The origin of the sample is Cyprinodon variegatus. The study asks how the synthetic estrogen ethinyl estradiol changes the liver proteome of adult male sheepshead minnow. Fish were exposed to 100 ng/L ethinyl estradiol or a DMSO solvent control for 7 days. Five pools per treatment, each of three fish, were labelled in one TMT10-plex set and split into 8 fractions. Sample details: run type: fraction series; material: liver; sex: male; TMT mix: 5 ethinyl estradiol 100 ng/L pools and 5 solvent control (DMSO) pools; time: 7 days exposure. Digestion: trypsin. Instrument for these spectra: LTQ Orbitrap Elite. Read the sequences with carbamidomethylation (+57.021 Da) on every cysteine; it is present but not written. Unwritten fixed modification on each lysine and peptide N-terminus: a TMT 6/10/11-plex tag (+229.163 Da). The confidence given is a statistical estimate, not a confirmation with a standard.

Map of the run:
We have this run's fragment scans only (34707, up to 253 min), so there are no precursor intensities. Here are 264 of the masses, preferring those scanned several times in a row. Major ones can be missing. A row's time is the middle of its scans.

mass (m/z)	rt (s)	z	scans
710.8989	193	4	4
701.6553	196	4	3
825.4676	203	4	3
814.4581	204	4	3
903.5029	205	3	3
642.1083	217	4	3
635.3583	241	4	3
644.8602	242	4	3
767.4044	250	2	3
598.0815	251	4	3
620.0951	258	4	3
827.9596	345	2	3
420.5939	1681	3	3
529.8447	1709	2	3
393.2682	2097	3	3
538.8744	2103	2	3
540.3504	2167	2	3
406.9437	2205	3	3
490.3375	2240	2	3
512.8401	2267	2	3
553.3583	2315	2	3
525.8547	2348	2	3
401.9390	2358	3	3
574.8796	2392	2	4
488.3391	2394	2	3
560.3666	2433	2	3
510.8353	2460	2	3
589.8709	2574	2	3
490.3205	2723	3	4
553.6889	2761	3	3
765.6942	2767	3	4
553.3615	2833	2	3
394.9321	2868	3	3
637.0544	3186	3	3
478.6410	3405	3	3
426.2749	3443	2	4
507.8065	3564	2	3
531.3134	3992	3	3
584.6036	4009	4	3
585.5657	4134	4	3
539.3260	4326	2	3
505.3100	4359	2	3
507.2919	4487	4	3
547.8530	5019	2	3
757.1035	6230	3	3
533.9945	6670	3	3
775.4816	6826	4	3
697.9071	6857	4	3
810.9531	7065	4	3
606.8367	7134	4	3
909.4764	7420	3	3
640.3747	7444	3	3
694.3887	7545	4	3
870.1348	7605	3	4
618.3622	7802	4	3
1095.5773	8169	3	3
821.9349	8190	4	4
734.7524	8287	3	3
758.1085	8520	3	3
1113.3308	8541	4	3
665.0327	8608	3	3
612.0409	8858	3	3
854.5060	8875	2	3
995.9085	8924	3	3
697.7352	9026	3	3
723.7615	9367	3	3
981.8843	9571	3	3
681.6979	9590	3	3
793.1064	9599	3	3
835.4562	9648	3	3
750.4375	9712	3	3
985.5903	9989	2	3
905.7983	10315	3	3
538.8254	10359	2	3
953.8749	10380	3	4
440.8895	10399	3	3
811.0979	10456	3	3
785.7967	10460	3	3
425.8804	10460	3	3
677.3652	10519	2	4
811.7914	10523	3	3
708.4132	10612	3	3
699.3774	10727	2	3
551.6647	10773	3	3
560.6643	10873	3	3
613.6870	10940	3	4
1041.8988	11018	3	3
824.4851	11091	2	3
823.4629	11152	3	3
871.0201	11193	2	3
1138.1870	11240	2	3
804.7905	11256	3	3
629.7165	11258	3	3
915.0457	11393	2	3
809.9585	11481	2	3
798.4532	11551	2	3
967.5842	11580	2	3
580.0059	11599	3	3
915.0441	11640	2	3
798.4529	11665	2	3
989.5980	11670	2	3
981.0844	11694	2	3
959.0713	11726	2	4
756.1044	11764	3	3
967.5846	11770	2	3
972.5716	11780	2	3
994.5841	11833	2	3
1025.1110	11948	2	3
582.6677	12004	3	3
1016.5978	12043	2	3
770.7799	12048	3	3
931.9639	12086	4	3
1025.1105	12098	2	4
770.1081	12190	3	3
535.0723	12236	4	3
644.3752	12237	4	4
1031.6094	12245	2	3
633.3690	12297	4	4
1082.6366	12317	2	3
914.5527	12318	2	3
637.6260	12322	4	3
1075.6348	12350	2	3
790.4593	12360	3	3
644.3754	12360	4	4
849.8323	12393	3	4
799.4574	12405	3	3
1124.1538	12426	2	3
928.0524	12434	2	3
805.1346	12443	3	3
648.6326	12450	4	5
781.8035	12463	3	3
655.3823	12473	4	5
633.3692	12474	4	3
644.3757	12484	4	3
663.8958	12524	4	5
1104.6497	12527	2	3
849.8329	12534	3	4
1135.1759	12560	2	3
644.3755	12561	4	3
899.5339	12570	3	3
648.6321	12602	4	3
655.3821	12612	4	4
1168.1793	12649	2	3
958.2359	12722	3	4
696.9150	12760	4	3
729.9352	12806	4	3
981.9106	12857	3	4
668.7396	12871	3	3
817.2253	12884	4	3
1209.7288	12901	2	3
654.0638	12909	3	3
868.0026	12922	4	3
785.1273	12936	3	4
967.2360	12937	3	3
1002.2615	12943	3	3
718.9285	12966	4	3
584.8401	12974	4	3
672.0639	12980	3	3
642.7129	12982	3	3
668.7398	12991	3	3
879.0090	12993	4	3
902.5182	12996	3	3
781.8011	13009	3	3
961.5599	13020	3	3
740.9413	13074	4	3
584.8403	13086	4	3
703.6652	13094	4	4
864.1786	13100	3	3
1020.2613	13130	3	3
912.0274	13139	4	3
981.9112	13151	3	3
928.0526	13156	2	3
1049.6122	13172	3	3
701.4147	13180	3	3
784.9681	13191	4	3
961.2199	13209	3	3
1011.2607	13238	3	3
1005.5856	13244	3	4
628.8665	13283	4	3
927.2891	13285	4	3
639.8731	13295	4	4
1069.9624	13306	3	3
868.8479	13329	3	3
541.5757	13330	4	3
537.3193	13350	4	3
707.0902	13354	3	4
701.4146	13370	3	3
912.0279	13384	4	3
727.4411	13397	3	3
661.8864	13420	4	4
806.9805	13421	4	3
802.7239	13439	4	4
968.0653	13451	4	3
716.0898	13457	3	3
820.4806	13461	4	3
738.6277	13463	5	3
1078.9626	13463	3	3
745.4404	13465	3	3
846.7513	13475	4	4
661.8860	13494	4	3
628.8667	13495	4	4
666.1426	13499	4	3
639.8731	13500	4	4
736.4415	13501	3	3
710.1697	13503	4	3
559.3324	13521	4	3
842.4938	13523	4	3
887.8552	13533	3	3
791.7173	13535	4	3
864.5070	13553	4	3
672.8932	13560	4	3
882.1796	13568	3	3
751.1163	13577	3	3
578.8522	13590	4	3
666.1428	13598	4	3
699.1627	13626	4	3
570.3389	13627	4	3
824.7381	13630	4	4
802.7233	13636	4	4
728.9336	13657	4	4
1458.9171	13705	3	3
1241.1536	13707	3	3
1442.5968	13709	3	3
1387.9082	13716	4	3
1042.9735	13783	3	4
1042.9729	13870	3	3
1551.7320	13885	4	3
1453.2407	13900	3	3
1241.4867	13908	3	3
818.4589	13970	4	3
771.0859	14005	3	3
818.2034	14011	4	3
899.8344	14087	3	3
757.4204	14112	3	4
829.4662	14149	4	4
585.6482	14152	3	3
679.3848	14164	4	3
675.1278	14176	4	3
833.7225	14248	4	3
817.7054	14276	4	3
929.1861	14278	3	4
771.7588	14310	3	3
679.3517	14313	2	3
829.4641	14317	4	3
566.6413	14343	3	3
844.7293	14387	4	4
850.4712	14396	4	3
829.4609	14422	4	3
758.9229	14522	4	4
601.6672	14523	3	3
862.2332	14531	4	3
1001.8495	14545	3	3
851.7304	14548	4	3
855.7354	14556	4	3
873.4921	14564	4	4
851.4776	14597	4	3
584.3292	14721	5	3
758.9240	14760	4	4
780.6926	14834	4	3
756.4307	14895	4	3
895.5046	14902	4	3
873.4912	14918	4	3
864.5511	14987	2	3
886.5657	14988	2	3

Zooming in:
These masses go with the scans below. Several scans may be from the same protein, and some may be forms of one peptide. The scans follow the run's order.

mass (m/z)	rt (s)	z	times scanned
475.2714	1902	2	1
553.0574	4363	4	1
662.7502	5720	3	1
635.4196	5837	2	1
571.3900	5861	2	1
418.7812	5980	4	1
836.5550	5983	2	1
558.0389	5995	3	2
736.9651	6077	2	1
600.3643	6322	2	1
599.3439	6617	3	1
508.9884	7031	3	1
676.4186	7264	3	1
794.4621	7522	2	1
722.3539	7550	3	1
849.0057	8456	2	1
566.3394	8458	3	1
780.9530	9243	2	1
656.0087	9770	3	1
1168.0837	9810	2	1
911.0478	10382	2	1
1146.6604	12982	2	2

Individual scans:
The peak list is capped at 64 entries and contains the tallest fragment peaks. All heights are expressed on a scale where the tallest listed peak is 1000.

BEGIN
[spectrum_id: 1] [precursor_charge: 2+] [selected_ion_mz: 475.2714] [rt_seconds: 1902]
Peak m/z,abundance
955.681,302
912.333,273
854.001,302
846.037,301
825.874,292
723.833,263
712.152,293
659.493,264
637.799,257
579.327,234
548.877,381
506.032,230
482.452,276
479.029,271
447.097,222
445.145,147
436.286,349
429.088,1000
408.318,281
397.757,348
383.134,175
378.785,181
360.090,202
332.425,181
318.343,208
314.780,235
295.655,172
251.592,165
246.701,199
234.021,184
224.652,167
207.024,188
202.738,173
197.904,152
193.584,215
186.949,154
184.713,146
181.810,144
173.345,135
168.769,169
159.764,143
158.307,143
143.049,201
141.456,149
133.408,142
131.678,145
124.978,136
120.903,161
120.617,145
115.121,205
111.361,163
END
Possible sequences: unknown

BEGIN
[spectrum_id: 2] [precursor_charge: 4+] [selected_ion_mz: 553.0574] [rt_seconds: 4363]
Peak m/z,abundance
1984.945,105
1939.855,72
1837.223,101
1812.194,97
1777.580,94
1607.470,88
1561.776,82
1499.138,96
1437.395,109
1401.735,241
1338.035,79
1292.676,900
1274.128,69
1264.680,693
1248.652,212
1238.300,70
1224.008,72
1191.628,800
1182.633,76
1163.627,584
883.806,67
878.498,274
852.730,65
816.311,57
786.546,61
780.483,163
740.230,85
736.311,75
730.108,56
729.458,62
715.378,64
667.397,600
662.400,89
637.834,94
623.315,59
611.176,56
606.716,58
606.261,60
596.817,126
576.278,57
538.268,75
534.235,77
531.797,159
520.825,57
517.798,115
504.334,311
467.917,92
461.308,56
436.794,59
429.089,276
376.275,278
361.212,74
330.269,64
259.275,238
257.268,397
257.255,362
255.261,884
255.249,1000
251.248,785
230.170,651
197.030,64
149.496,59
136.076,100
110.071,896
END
Possible sequences: {"MCKPSETHIYQK": 0.99}
Protein: Mitochondrial amidoxime-reducing component 1-like (A0A3Q2DTL8)
Ions assigned: 376.275 = y1, 504.334 = y2, 667.397 = y3, 780.483 = y4, 361.212 = b1, 878.498 = b3, 531.797 = b5(2+), 1191.628 = b6, 1292.676 = b7, 715.378 = b8(2+), 637.834 = b7-18(2+), 1163.627 = a6, 1264.680 = a7, 110.071 = imm H, 136.076 = imm Y, 230.170 = intact tag

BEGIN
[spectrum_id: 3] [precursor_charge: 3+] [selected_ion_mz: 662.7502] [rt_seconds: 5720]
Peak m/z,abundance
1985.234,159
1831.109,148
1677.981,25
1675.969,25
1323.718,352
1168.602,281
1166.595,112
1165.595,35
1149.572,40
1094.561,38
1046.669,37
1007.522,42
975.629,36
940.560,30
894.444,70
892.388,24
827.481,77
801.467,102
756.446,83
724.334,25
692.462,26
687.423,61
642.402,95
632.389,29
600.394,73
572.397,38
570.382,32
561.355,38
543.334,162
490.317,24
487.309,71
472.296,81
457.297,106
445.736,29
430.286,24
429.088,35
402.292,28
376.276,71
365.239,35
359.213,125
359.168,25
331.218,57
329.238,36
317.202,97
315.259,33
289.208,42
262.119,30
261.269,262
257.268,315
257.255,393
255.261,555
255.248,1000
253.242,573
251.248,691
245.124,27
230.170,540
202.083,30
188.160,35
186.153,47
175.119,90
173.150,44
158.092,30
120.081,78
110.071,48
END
Possible sequences: {"ELAVNALAQNKK": 0.90}
Protein: Mitochondrial amidoxime-reducing component 1-like (A0A3Q2DTL8)
Ions assigned: 376.276 = y1, 975.629 = y4, 1046.669 = y5, 359.213 = b1, 472.296 = b2, 543.334 = b3, 642.402 = b4, 756.446 = b5, 827.481 = b6, 940.560 = b7, 331.218 = a1, 230.170 = intact tag

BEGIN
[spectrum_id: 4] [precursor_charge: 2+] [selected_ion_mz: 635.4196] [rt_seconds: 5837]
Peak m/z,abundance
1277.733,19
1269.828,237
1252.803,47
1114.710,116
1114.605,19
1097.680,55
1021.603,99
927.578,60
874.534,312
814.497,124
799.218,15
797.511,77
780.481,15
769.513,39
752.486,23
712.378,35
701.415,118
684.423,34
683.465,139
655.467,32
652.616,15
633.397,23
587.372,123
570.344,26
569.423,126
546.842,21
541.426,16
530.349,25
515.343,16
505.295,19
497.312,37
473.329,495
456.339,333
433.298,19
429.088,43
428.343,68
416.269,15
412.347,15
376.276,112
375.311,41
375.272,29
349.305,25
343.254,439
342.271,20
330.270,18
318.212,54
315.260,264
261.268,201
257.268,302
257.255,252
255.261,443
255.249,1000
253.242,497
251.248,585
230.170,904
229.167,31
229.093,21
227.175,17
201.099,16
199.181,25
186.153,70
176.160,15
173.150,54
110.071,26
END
Possible sequences: {"IILNNPK": 0.98}
Protein: Enoyl-CoA hydratase domain-containing protein 3, mitochondrial (A0A3Q2DQE2)
Ions assigned: 376.276 = y1, 473.329 = y2, 587.372 = y3, 701.415 = y4, 814.497 = y5, 927.578 = y6, 343.254 = b1, 456.339 = b2, 569.423 = b3, 683.465 = b4, 797.511 = b5, 570.344 = y3-17, 780.481 = b5-17, 315.260 = a1, 428.343 = a2, 541.426 = a3, 655.467 = a4, 769.513 = a5, 1269.828 = precursor, 230.170 = intact tag

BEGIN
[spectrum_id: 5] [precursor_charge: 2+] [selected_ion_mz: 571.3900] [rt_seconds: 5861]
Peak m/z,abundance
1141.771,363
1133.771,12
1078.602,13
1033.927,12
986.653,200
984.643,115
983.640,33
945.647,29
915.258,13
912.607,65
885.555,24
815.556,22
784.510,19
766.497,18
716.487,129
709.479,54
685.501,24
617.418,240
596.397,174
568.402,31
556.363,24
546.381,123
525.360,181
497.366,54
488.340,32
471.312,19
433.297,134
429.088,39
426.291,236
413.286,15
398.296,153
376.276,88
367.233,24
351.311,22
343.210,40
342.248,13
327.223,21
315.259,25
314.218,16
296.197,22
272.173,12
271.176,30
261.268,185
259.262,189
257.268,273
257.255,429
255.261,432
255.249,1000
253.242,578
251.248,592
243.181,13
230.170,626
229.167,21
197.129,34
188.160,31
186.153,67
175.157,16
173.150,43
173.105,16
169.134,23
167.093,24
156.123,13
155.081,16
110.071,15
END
Possible sequences: {"PVVALGK": 0.99}
Protein: Enoyl-CoA hydratase domain-containing protein 3, mitochondrial (A0A3Q2DQE2)
Ions assigned: 376.276 = y1, 433.297 = y2, 546.381 = y3, 617.418 = y4, 716.487 = y5, 815.556 = y6, 327.223 = b1, 426.291 = b2, 525.360 = b3, 596.397 = b4, 709.479 = b5, 766.497 = b6, 398.296 = a2, 497.366 = a3, 568.402 = a4, 1141.771 = precursor, 230.170 = intact tag

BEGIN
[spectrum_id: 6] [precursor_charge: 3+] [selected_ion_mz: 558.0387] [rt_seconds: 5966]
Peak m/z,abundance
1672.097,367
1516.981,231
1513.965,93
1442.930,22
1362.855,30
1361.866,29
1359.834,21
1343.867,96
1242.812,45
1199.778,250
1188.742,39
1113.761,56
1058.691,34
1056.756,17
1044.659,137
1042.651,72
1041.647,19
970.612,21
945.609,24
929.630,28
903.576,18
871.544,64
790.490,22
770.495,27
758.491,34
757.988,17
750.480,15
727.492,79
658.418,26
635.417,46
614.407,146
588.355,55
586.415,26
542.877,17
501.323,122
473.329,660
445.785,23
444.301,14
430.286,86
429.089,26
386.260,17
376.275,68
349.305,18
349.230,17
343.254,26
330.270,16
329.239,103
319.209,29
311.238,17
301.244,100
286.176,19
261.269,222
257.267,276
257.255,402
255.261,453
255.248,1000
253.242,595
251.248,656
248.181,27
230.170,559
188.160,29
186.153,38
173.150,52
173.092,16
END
Possible sequences: {"VTALIKDPK": 0.99}
Protein: ATP synthase peripheral stalk subunit OSCP, mitochondrial (A0A3Q2D994)
Ions assigned: 376.275 = y1, 473.329 = y2, 588.355 = y3, 945.609 = y4, 1058.691 = y5, 1242.812 = y7, 1343.867 = y8, 329.239 = b1, 430.286 = b2, 501.323 = b3, 614.407 = b4, 727.492 = b5, 542.877 = b6(2+), 1199.778 = b7, 301.244 = a1, 586.415 = a4, 1672.097 = precursor, 286.176 = TAL internal, 230.170 = intact tag

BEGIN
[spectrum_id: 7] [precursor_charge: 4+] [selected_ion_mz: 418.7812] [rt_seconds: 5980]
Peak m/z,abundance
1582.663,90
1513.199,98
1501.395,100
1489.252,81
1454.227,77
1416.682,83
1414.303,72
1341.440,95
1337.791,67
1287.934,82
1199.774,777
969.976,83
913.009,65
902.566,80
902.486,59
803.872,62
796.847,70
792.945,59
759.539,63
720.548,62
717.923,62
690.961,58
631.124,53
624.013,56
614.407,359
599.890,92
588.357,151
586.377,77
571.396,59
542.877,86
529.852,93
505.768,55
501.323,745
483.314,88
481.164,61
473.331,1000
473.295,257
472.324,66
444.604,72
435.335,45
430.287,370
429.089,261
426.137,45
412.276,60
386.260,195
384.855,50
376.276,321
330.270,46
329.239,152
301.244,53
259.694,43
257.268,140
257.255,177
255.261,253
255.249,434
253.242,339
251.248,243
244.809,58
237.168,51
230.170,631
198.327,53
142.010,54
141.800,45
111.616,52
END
Same neutral mass as scan 6, at another charge and at about the same time. Recurring here: scan 6's b2, b3, b4, b6(2+), b7, y1, y2 and y3.
Possible sequences: {"VTALIKDPK": 0.99}
Protein: ATP synthase peripheral stalk subunit OSCP, mitochondrial (A0A3Q2D994)
Ions assigned: 376.276 = y1, 473.331 = y2, 237.168 = y2(2+), 588.357 = y3, 529.852 = y5(2+), 329.239 = b1, 430.287 = b2, 501.323 = b3, 614.407 = b4, 542.877 = b6(2+), 1199.774 = b7, 412.276 = b2-18, 483.314 = b3-18, 301.244 = a1, 473.295 = KD internal, 586.377 = IKD internal, 230.170 = intact tag

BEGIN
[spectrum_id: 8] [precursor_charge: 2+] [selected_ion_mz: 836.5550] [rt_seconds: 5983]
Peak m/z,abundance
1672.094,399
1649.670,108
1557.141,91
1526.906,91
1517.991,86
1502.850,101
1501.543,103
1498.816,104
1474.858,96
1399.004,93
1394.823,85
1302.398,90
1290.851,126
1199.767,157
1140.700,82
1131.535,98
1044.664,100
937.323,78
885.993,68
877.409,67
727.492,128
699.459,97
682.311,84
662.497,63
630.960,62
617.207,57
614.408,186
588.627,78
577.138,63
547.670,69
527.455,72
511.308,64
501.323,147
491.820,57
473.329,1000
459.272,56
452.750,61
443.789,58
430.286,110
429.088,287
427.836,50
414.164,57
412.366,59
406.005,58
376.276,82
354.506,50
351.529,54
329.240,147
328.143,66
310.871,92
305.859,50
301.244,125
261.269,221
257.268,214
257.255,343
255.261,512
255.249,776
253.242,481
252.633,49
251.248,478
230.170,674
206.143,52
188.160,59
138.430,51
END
The same neutral mass as scan 7, at another charge and at about the same time. Recurring here: that scan's b1, b2, b3, b4, b7, y1 and y2.
Possible sequences: {"VTALIKDPK": 0.99}
Protein: ATP synthase peripheral stalk subunit OSCP, mitochondrial (A0A3Q2D994)
Ions assigned: 376.276 = y1, 473.329 = y2, 329.240 = b1, 430.286 = b2, 501.323 = b3, 614.408 = b4, 727.492 = b5, 1199.767 = b7, 301.244 = a1, 1672.094 = precursor, 699.459 = LIKD internal, 230.170 = intact tag

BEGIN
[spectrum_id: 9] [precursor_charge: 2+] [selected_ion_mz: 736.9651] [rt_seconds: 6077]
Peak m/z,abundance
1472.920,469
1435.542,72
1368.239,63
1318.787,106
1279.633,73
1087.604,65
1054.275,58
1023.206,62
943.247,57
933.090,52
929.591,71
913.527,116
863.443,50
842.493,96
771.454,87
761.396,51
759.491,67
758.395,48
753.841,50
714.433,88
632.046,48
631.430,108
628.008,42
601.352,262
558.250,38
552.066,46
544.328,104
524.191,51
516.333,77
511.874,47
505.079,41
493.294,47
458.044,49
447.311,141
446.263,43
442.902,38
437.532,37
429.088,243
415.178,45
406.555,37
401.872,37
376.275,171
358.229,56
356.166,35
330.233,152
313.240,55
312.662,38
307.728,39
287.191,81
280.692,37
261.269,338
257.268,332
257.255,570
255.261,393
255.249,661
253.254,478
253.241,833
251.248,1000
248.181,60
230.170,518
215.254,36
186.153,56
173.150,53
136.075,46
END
Possible sequences: {"GASVGIGAAIAK": 0.99}
Protein: Dehydrogenase/reductase SDR family member 11 (A0A3Q2D9Y8)
Ions assigned: 376.275 = y1, 447.311 = y2, 631.430 = y4, 759.491 = y6, 929.591 = y8, 287.191 = b1, 358.229 = b2, 544.328 = b4, 601.352 = b5, 714.433 = b6, 771.454 = b7, 842.493 = b8, 913.527 = b9, 330.233 = a2, 516.333 = a4, 1472.920 = precursor, 230.170 = intact tag

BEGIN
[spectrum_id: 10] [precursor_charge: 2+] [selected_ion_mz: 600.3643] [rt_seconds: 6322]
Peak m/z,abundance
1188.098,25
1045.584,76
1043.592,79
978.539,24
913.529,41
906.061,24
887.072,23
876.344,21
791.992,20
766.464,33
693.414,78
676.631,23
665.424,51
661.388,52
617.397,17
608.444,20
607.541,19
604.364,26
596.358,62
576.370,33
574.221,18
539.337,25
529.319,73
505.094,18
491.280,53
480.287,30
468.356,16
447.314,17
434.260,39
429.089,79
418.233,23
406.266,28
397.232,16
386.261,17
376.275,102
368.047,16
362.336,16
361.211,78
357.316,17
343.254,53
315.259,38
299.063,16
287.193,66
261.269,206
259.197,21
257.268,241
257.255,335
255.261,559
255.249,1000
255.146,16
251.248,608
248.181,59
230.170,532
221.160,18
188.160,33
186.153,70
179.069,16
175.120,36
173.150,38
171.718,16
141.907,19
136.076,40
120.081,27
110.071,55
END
Possible sequences: {"GFGLGYK": 0.75}
Protein: Mitochondrial amidoxime-reducing component 1-like (A0A3Q2DTL8), if the peptide is right
Ions assigned: 376.275 = y1, 539.337 = y2, 596.358 = y3, 766.464 = y5, 913.529 = y6, 287.193 = b1, 434.260 = b2, 491.280 = b3, 604.364 = b4, 661.388 = b5, 259.197 = a1, 406.266 = a2, 576.370 = a4, 120.081 = imm F, 136.076 = imm Y, 230.170 = intact tag

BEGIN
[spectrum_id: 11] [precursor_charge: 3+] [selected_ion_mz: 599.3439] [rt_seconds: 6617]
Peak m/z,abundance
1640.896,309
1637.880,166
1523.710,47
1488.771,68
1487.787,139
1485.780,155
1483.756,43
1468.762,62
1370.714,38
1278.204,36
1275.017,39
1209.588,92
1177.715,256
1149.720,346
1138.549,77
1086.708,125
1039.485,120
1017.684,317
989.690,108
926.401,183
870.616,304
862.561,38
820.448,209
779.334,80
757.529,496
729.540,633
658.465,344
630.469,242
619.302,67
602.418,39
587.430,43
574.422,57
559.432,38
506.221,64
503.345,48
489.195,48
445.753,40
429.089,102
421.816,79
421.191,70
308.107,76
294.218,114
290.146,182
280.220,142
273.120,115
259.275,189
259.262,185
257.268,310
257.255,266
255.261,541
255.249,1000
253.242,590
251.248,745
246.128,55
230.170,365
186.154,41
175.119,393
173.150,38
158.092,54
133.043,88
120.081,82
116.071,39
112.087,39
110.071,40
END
Possible sequences: {"KAVLFCLSEDR": 0.99}
Protein: Cofilin 2 (muscle) (A0A3Q2CLJ7)
Ions assigned: 175.119 = y1, 290.146 = y2, 506.221 = y4, 619.302 = y5, 779.334 = y6, 926.401 = y7, 1039.485 = y8, 1138.549 = y9, 1209.588 = y10, 587.430 = b1, 294.218 = b1(2+), 658.465 = b2, 757.529 = b3, 870.616 = b4, 1017.684 = b5, 1177.715 = b6, 158.092 = y1-17, 273.120 = y2-17, 489.195 = y4-17, 559.432 = a1, 630.469 = a2, 729.540 = a3, 989.690 = a5, 1149.720 = a6, 421.191 = LFC internal, 112.087 = imm R-17, 120.081 = imm F, 133.043 = imm C(cam), 230.170 = intact tag

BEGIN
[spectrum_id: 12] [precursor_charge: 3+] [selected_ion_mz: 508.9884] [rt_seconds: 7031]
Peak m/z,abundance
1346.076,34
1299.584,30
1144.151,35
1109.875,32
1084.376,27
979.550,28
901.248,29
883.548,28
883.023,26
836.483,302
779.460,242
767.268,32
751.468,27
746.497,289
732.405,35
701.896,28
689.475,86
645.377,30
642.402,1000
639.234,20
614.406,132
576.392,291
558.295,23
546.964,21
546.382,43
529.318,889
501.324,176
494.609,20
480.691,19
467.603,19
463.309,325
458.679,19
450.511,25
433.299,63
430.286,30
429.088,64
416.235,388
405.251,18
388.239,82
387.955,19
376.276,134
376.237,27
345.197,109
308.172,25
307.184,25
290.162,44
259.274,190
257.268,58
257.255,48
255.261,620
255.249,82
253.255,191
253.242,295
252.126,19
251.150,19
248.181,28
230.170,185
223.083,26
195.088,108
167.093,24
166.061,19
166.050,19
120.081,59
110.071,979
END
Possible sequences: {"DALLHGLISK": 0.99}
Protein: Enoyl-CoA hydratase domain-containing protein 3, mitochondrial (A0A3Q2DQE2)
Ions assigned: 376.276 = y1, 463.309 = y2, 576.392 = y3, 689.475 = y4, 746.497 = y5, 883.548 = y6, 345.197 = b1, 416.235 = b2, 529.318 = b3, 642.402 = b4, 779.460 = b5, 836.483 = b6, 388.239 = a2, 501.324 = a3, 614.406 = a4, 751.468 = a5, 167.093 = HG-28 internal, 195.088 = HG internal, 251.150 = LH internal, 308.172 = LHG internal, 110.071 = imm H, 230.170 = intact tag

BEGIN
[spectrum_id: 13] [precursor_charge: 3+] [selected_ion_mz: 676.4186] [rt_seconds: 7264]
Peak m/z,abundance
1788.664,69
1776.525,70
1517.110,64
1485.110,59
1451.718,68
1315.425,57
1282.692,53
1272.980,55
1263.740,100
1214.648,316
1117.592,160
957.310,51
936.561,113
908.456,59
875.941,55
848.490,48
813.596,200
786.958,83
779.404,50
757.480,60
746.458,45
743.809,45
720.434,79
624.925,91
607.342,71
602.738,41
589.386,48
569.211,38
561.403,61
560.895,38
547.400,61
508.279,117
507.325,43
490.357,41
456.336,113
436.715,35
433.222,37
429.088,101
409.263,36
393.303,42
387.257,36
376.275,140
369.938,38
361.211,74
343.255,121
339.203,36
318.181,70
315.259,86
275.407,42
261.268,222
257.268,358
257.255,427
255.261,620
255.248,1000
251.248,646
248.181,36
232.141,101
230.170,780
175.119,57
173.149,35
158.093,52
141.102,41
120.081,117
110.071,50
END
Possible sequences: {"LIKPPIQVYGVEGR": 0.99}
Protein: ATP synthase peripheral stalk subunit OSCP, mitochondrial (A0A3Q2D994)
Ions assigned: 175.119 = y1, 232.141 = y2, 779.404 = y7, 1117.592 = y10, 1214.648 = y11, 343.255 = b1, 456.336 = b2, 813.596 = b3, 560.895 = b6(2+), 624.925 = b7(2+), 158.093 = y1-17, 315.259 = a1, 230.170 = intact tag

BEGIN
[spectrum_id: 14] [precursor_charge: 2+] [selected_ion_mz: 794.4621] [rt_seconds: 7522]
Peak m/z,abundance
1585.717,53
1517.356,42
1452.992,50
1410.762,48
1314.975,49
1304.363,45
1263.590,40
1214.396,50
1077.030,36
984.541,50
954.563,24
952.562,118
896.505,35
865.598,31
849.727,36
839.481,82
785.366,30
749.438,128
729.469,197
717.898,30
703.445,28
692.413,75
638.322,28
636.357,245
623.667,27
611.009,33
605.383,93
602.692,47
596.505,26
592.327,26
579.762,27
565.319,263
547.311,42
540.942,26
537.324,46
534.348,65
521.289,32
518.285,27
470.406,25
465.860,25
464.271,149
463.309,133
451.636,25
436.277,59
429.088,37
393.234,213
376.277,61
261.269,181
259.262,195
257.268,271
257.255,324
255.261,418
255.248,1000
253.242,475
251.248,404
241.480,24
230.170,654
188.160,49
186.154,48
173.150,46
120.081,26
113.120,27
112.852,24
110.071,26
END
Possible sequences: {"YATALFSAASK": 0.99}
Protein: ATP synthase peripheral stalk subunit OSCP, mitochondrial (A0A3Q2D994)
Ions assigned: 376.277 = y1, 463.309 = y2, 534.348 = y3, 605.383 = y4, 692.413 = y5, 839.481 = y6, 952.562 = y7, 393.234 = b1, 464.271 = b2, 565.319 = b3, 636.357 = b4, 749.438 = b5, 896.505 = b6, 547.311 = b3-18, 436.277 = a2, 537.324 = a3, 120.081 = imm F, 230.170 = intact tag

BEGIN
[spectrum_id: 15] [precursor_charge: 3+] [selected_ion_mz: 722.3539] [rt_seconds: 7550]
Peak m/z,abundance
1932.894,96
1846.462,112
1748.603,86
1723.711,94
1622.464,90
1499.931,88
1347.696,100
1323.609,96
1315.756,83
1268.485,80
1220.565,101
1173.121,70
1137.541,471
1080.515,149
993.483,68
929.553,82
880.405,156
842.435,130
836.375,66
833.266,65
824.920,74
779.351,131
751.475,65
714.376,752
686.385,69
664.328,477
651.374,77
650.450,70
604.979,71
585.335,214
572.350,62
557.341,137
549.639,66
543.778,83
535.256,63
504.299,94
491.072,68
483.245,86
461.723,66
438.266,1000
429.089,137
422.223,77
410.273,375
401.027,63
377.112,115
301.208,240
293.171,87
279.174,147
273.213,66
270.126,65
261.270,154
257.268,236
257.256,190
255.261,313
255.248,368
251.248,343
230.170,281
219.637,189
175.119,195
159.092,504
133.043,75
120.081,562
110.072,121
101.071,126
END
Possible sequences: {"AHFEQWGSLTDCVVMR": 0.99}
Protein: Heterogeneous nuclear ribonucleoprotein A1a (A0A3Q2CX48)
Ions assigned: 175.119 = y1, 504.299 = y4, 664.328 = y5, 779.351 = y6, 880.405 = y7, 993.483 = y8, 1080.515 = y9, 1137.541 = y10, 1323.609 = y11, 301.208 = b1, 438.266 = b2, 219.637 = b2(2+), 585.335 = b3, 293.171 = b3(2+), 714.376 = b4, 842.435 = b5, 273.213 = a1, 410.273 = a2, 557.341 = a3, 686.385 = a4, 377.112 = TDC internal, 101.071 = imm Q, 110.072 = imm H, 120.081 = imm F, 133.043 = imm C(cam), 159.092 = imm W, 230.170 = intact tag

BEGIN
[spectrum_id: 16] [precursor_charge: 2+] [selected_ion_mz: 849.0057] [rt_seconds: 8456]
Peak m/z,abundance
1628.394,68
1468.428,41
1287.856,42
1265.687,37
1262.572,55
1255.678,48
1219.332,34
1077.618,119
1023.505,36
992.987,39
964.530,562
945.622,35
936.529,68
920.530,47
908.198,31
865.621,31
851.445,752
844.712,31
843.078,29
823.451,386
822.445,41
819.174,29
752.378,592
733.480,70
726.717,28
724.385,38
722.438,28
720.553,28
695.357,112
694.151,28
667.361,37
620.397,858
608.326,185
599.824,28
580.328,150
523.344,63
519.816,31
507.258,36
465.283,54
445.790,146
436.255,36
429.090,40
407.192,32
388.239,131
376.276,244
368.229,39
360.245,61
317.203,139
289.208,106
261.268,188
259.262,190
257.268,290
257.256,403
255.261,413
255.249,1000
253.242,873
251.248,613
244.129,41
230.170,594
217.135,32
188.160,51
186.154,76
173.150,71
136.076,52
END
Possible sequences: {"SAGYSGVLIPFK": 0.99}
Protein: Dehydrogenase/reductase SDR family member 11 (A0A3Q2D9Y8)
Ions assigned: 376.276 = y1, 523.344 = y2, 620.397 = y3, 733.480 = y4, 317.203 = b1, 388.239 = b2, 608.326 = b4, 695.357 = b5, 752.378 = b6, 851.445 = b7, 964.530 = b8, 1077.618 = b9, 289.208 = a1, 360.245 = a2, 580.328 = a4, 667.361 = a5, 724.385 = a6, 823.451 = a7, 936.529 = a8, 244.129 = SGV internal, 407.192 = YSGV internal, 136.076 = imm Y, 230.170 = intact tag

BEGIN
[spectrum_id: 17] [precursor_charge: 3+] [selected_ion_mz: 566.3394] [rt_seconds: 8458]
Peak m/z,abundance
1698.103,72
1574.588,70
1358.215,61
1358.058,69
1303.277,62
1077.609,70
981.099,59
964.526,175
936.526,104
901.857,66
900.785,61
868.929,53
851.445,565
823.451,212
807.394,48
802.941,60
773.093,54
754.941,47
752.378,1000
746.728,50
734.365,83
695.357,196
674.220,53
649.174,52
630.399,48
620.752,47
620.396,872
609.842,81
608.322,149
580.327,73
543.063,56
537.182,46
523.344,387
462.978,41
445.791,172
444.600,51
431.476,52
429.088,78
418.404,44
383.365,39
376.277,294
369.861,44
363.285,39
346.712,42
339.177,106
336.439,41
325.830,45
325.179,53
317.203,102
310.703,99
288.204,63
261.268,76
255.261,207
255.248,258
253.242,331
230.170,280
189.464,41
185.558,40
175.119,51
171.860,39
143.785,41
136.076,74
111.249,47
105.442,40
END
Same neutral mass as scan 16, in a different charge state and at about the same time. The peaks in common include that scan's b5, b6, b7, b8, b9, y1, y2 and y3.
Possible sequences: {"SAGYSGVLIPFK": 0.99}
Protein: Dehydrogenase/reductase SDR family member 11 (A0A3Q2D9Y8)
Ions assigned: 376.277 = y1, 523.344 = y2, 620.396 = y3, 310.703 = y3(2+), 317.203 = b1, 608.322 = b4, 695.357 = b5, 752.378 = b6, 851.445 = b7, 964.526 = b8, 1077.609 = b9, 734.365 = b6-18, 580.327 = a4, 823.451 = a7, 136.076 = imm Y, 230.170 = intact tag

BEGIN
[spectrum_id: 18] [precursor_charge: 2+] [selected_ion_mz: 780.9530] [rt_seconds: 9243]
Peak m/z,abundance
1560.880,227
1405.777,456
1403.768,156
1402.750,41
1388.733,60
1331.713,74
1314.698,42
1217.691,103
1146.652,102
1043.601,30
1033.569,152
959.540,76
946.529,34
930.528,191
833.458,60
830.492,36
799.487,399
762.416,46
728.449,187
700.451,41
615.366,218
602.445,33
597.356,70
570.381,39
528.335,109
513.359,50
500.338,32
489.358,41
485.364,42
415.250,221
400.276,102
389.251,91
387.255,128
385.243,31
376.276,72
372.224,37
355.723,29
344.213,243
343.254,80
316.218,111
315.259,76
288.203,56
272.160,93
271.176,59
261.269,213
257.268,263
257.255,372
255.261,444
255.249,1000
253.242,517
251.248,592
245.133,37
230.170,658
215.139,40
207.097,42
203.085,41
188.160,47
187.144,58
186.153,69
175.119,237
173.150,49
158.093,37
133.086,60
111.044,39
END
Possible sequences: {"NALSLAMLETIR": 0.99}
Protein: Enoyl-CoA hydratase domain-containing protein 3, mitochondrial (A0A3Q2DQE2)
Ions assigned: 175.119 = y1, 288.203 = y2, 389.251 = y3, 762.416 = y6, 833.458 = y7, 1033.569 = y9, 1146.652 = y10, 1217.691 = y11, 344.213 = b1, 415.250 = b2, 528.335 = b3, 615.366 = b4, 728.449 = b5, 799.487 = b6, 930.528 = b7, 158.093 = y1-17, 271.176 = y2-17, 372.224 = y3-17, 597.356 = b4-18, 316.218 = a1, 387.255 = a2, 500.338 = a3, 700.451 = a5, 272.160 = ALS internal, 385.243 = ALSL internal, 230.170 = intact tag

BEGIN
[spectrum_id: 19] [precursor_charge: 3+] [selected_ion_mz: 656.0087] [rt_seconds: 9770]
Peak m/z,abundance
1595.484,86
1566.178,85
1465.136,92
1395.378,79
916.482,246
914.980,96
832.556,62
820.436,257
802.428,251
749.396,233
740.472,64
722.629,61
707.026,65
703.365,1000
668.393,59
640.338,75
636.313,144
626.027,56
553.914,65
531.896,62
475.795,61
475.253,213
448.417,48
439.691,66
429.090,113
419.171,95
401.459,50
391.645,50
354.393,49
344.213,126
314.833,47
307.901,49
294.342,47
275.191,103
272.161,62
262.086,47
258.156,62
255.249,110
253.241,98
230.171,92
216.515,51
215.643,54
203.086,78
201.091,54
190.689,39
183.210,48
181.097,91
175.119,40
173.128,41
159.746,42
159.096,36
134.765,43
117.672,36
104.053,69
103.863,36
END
Possible sequences: {"NMLDVNVMALSICTR": 0.99}
Protein: Dehydrogenase/reductase SDR family member 11 (A0A3Q2D9Y8)
Ions assigned: 175.119 = y1, 636.313 = y5, 749.396 = y6, 820.436 = y7, 344.213 = b1, 475.253 = b2, 703.365 = b4, 802.428 = b5, 916.482 = b6, 258.156 = y2-18, 419.171 = y3-17, 203.086 = MA internal, 262.086 = CT internal, 272.161 = ALS internal, 104.053 = imm M, 230.171 = intact tag

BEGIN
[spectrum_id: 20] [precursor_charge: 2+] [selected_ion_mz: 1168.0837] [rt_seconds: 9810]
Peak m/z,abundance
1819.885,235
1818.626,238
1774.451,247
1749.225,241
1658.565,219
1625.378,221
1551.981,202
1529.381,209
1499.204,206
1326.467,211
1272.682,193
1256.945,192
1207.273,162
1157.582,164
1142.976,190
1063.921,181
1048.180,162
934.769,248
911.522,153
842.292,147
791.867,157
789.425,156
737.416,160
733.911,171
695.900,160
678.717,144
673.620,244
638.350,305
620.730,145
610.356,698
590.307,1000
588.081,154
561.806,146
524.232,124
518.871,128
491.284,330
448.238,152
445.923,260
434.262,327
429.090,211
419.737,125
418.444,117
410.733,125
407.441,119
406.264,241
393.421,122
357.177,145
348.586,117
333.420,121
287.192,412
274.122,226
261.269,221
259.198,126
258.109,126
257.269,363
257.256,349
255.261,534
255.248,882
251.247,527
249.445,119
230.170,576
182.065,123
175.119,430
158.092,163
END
Possible sequences: {"GFGFVTYSSVQEVDAAMAAR": 0.90}
Protein: Heterogeneous nuclear ribonucleoprotein A1a (A0A3Q2CX48)
Ions assigned: 175.119 = y1, 448.238 = y4, 590.307 = y6, 287.192 = b1, 434.262 = b2, 491.284 = b3, 638.350 = b4, 737.416 = b5, 158.092 = y1-17, 1157.582 = b9-18, 259.198 = a1, 406.264 = a2, 610.356 = a4, 258.109 = DAA internal, 274.122 = AAM internal, 357.177 = VQE internal, 230.170 = intact tag

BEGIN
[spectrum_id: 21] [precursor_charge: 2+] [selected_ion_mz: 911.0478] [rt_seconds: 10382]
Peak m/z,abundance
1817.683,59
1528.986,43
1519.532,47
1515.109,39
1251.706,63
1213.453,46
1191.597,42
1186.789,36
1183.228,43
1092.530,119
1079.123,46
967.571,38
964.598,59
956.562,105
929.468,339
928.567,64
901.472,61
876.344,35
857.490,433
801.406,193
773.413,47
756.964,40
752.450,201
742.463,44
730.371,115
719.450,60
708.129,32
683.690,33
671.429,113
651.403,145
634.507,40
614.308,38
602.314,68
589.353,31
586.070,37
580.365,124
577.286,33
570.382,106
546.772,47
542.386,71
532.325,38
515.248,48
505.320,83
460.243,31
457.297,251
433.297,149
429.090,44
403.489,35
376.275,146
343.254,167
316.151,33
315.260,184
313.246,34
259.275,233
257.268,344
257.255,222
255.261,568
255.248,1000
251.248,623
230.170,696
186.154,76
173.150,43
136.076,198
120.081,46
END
Possible sequences: {"LNLTADVITAFGK": 0.99}
Protein: ATP synthase peripheral stalk subunit OSCP, mitochondrial (A0A3Q2D994)
Ions assigned: 376.275 = y1, 433.297 = y2, 580.365 = y3, 651.403 = y4, 752.450 = y5, 964.598 = y7, 1251.706 = y10, 343.254 = b1, 457.297 = b2, 570.382 = b3, 671.429 = b4, 742.463 = b5, 857.490 = b6, 956.562 = b7, 315.260 = a1, 542.386 = a3, 928.567 = a7, 120.081 = imm F, 230.170 = intact tag
Apparently also in the isolation window: WGEAGAQYVVESTGVFTTIEK (3+, m/z 910.82): 505.320 = y2, 602.314 = b3, 719.450 = y4, 730.371 = b5, 801.406 = b6, 929.468 = b7, 967.571 = y6, 1092.530 = b8, 1191.597 = b9

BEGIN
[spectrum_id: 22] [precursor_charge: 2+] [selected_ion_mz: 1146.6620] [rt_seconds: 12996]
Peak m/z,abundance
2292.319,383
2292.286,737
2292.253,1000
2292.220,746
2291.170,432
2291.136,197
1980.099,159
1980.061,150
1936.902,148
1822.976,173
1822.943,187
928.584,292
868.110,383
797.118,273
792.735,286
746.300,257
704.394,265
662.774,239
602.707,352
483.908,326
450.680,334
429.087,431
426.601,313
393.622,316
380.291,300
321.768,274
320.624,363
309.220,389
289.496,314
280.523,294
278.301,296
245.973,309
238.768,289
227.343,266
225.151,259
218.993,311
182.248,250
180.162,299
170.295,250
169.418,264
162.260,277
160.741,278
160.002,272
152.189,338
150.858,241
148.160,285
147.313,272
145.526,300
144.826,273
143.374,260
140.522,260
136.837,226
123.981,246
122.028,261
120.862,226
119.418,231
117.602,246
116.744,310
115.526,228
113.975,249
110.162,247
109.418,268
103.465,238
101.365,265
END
Possible sequences: no reliable match

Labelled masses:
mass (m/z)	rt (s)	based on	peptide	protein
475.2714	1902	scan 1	not assigned	-
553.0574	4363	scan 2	MCKPSETHIYQK	Mitochondrial amidoxime-reducing component 1-like (A0A3Q2DTL8)
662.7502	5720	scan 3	ELAVNALAQNKK	Mitochondrial amidoxime-reducing component 1-like (A0A3Q2DTL8)
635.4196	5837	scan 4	IILNNPK	Enoyl-CoA hydratase domain-containing protein 3, mitochondrial (A0A3Q2DQE2)
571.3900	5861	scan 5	PVVALGK	Enoyl-CoA hydratase domain-containing protein 3, mitochondrial (A0A3Q2DQE2)
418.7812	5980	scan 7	VTALIKDPK	ATP synthase peripheral stalk subunit OSCP, mitochondrial (A0A3Q2D994)
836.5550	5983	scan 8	VTALIKDPK	ATP synthase peripheral stalk subunit OSCP, mitochondrial (A0A3Q2D994)
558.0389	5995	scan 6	VTALIKDPK	ATP synthase peripheral stalk subunit OSCP, mitochondrial (A0A3Q2D994)
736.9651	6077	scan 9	GASVGIGAAIAK	Dehydrogenase/reductase SDR family member 11 (A0A3Q2D9Y8)
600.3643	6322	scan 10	GFGLGYK (uncertain)	Mitochondrial amidoxime-reducing component 1-like (A0A3Q2DTL8), if the peptide is right
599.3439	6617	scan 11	KAVLFCLSEDR	Cofilin 2 (muscle) (A0A3Q2CLJ7)
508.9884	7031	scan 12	DALLHGLISK	Enoyl-CoA hydratase domain-containing protein 3, mitochondrial (A0A3Q2DQE2)
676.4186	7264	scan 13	LIKPPIQVYGVEGR	ATP synthase peripheral stalk subunit OSCP, mitochondrial (A0A3Q2D994)
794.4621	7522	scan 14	YATALFSAASK	ATP synthase peripheral stalk subunit OSCP, mitochondrial (A0A3Q2D994)
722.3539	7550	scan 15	AHFEQWGSLTDCVVMR	Heterogeneous nuclear ribonucleoprotein A1a (A0A3Q2CX48)
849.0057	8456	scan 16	SAGYSGVLIPFK	Dehydrogenase/reductase SDR family member 11 (A0A3Q2D9Y8)
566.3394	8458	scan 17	SAGYSGVLIPFK	Dehydrogenase/reductase SDR family member 11 (A0A3Q2D9Y8)
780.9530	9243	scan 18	NALSLAMLETIR	Enoyl-CoA hydratase domain-containing protein 3, mitochondrial (A0A3Q2DQE2)
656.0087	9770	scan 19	NMLDVNVMALSICTR	Dehydrogenase/reductase SDR family member 11 (A0A3Q2D9Y8)
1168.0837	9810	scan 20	GFGFVTYSSVQEVDAAMAAR	Heterogeneous nuclear ribonucleoprotein A1a (A0A3Q2CX48)
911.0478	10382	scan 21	LNLTADVITAFGK	ATP synthase peripheral stalk subunit OSCP, mitochondrial (A0A3Q2D994)
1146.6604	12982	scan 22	not assigned	-

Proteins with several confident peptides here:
- Scans 2 and 3: 2 peptides of Mitochondrial amidoxime-reducing component 1-like (A0A3Q2DTL8). These scans cover residues 5-16 and 291-302 of its 329 residues. Scan 10 may belong here too.
- Scans 4, 5, 12 and 18: 4 peptides of Enoyl-CoA hydratase domain-containing protein 3, mitochondrial (A0A3Q2DQE2). These scans cover residues 47-53, 56-67, 201-210 and 234-240 of its 295 residues.
- Scans 6, 7, 8, 13, 14 and 21: 4 peptides of ATP synthase peripheral stalk subunit OSCP, mitochondrial (A0A3Q2D994). These scans cover residues 24-48, 62-70 and 115-127 of its 209 residues.
- Scans 9, 16, 17 and 19: 3 peptides of Dehydrogenase/reductase SDR family member 11 (A0A3Q2D9Y8). These scans cover residues 13-24, 52-63 and 111-125 of its 255 residues.
- Scans 15 and 20: 2 peptides of Heterogeneous nuclear ribonucleoprotein A1a (A0A3Q2CX48). These scans cover residues 31-46 and 55-74 of its 338 residues.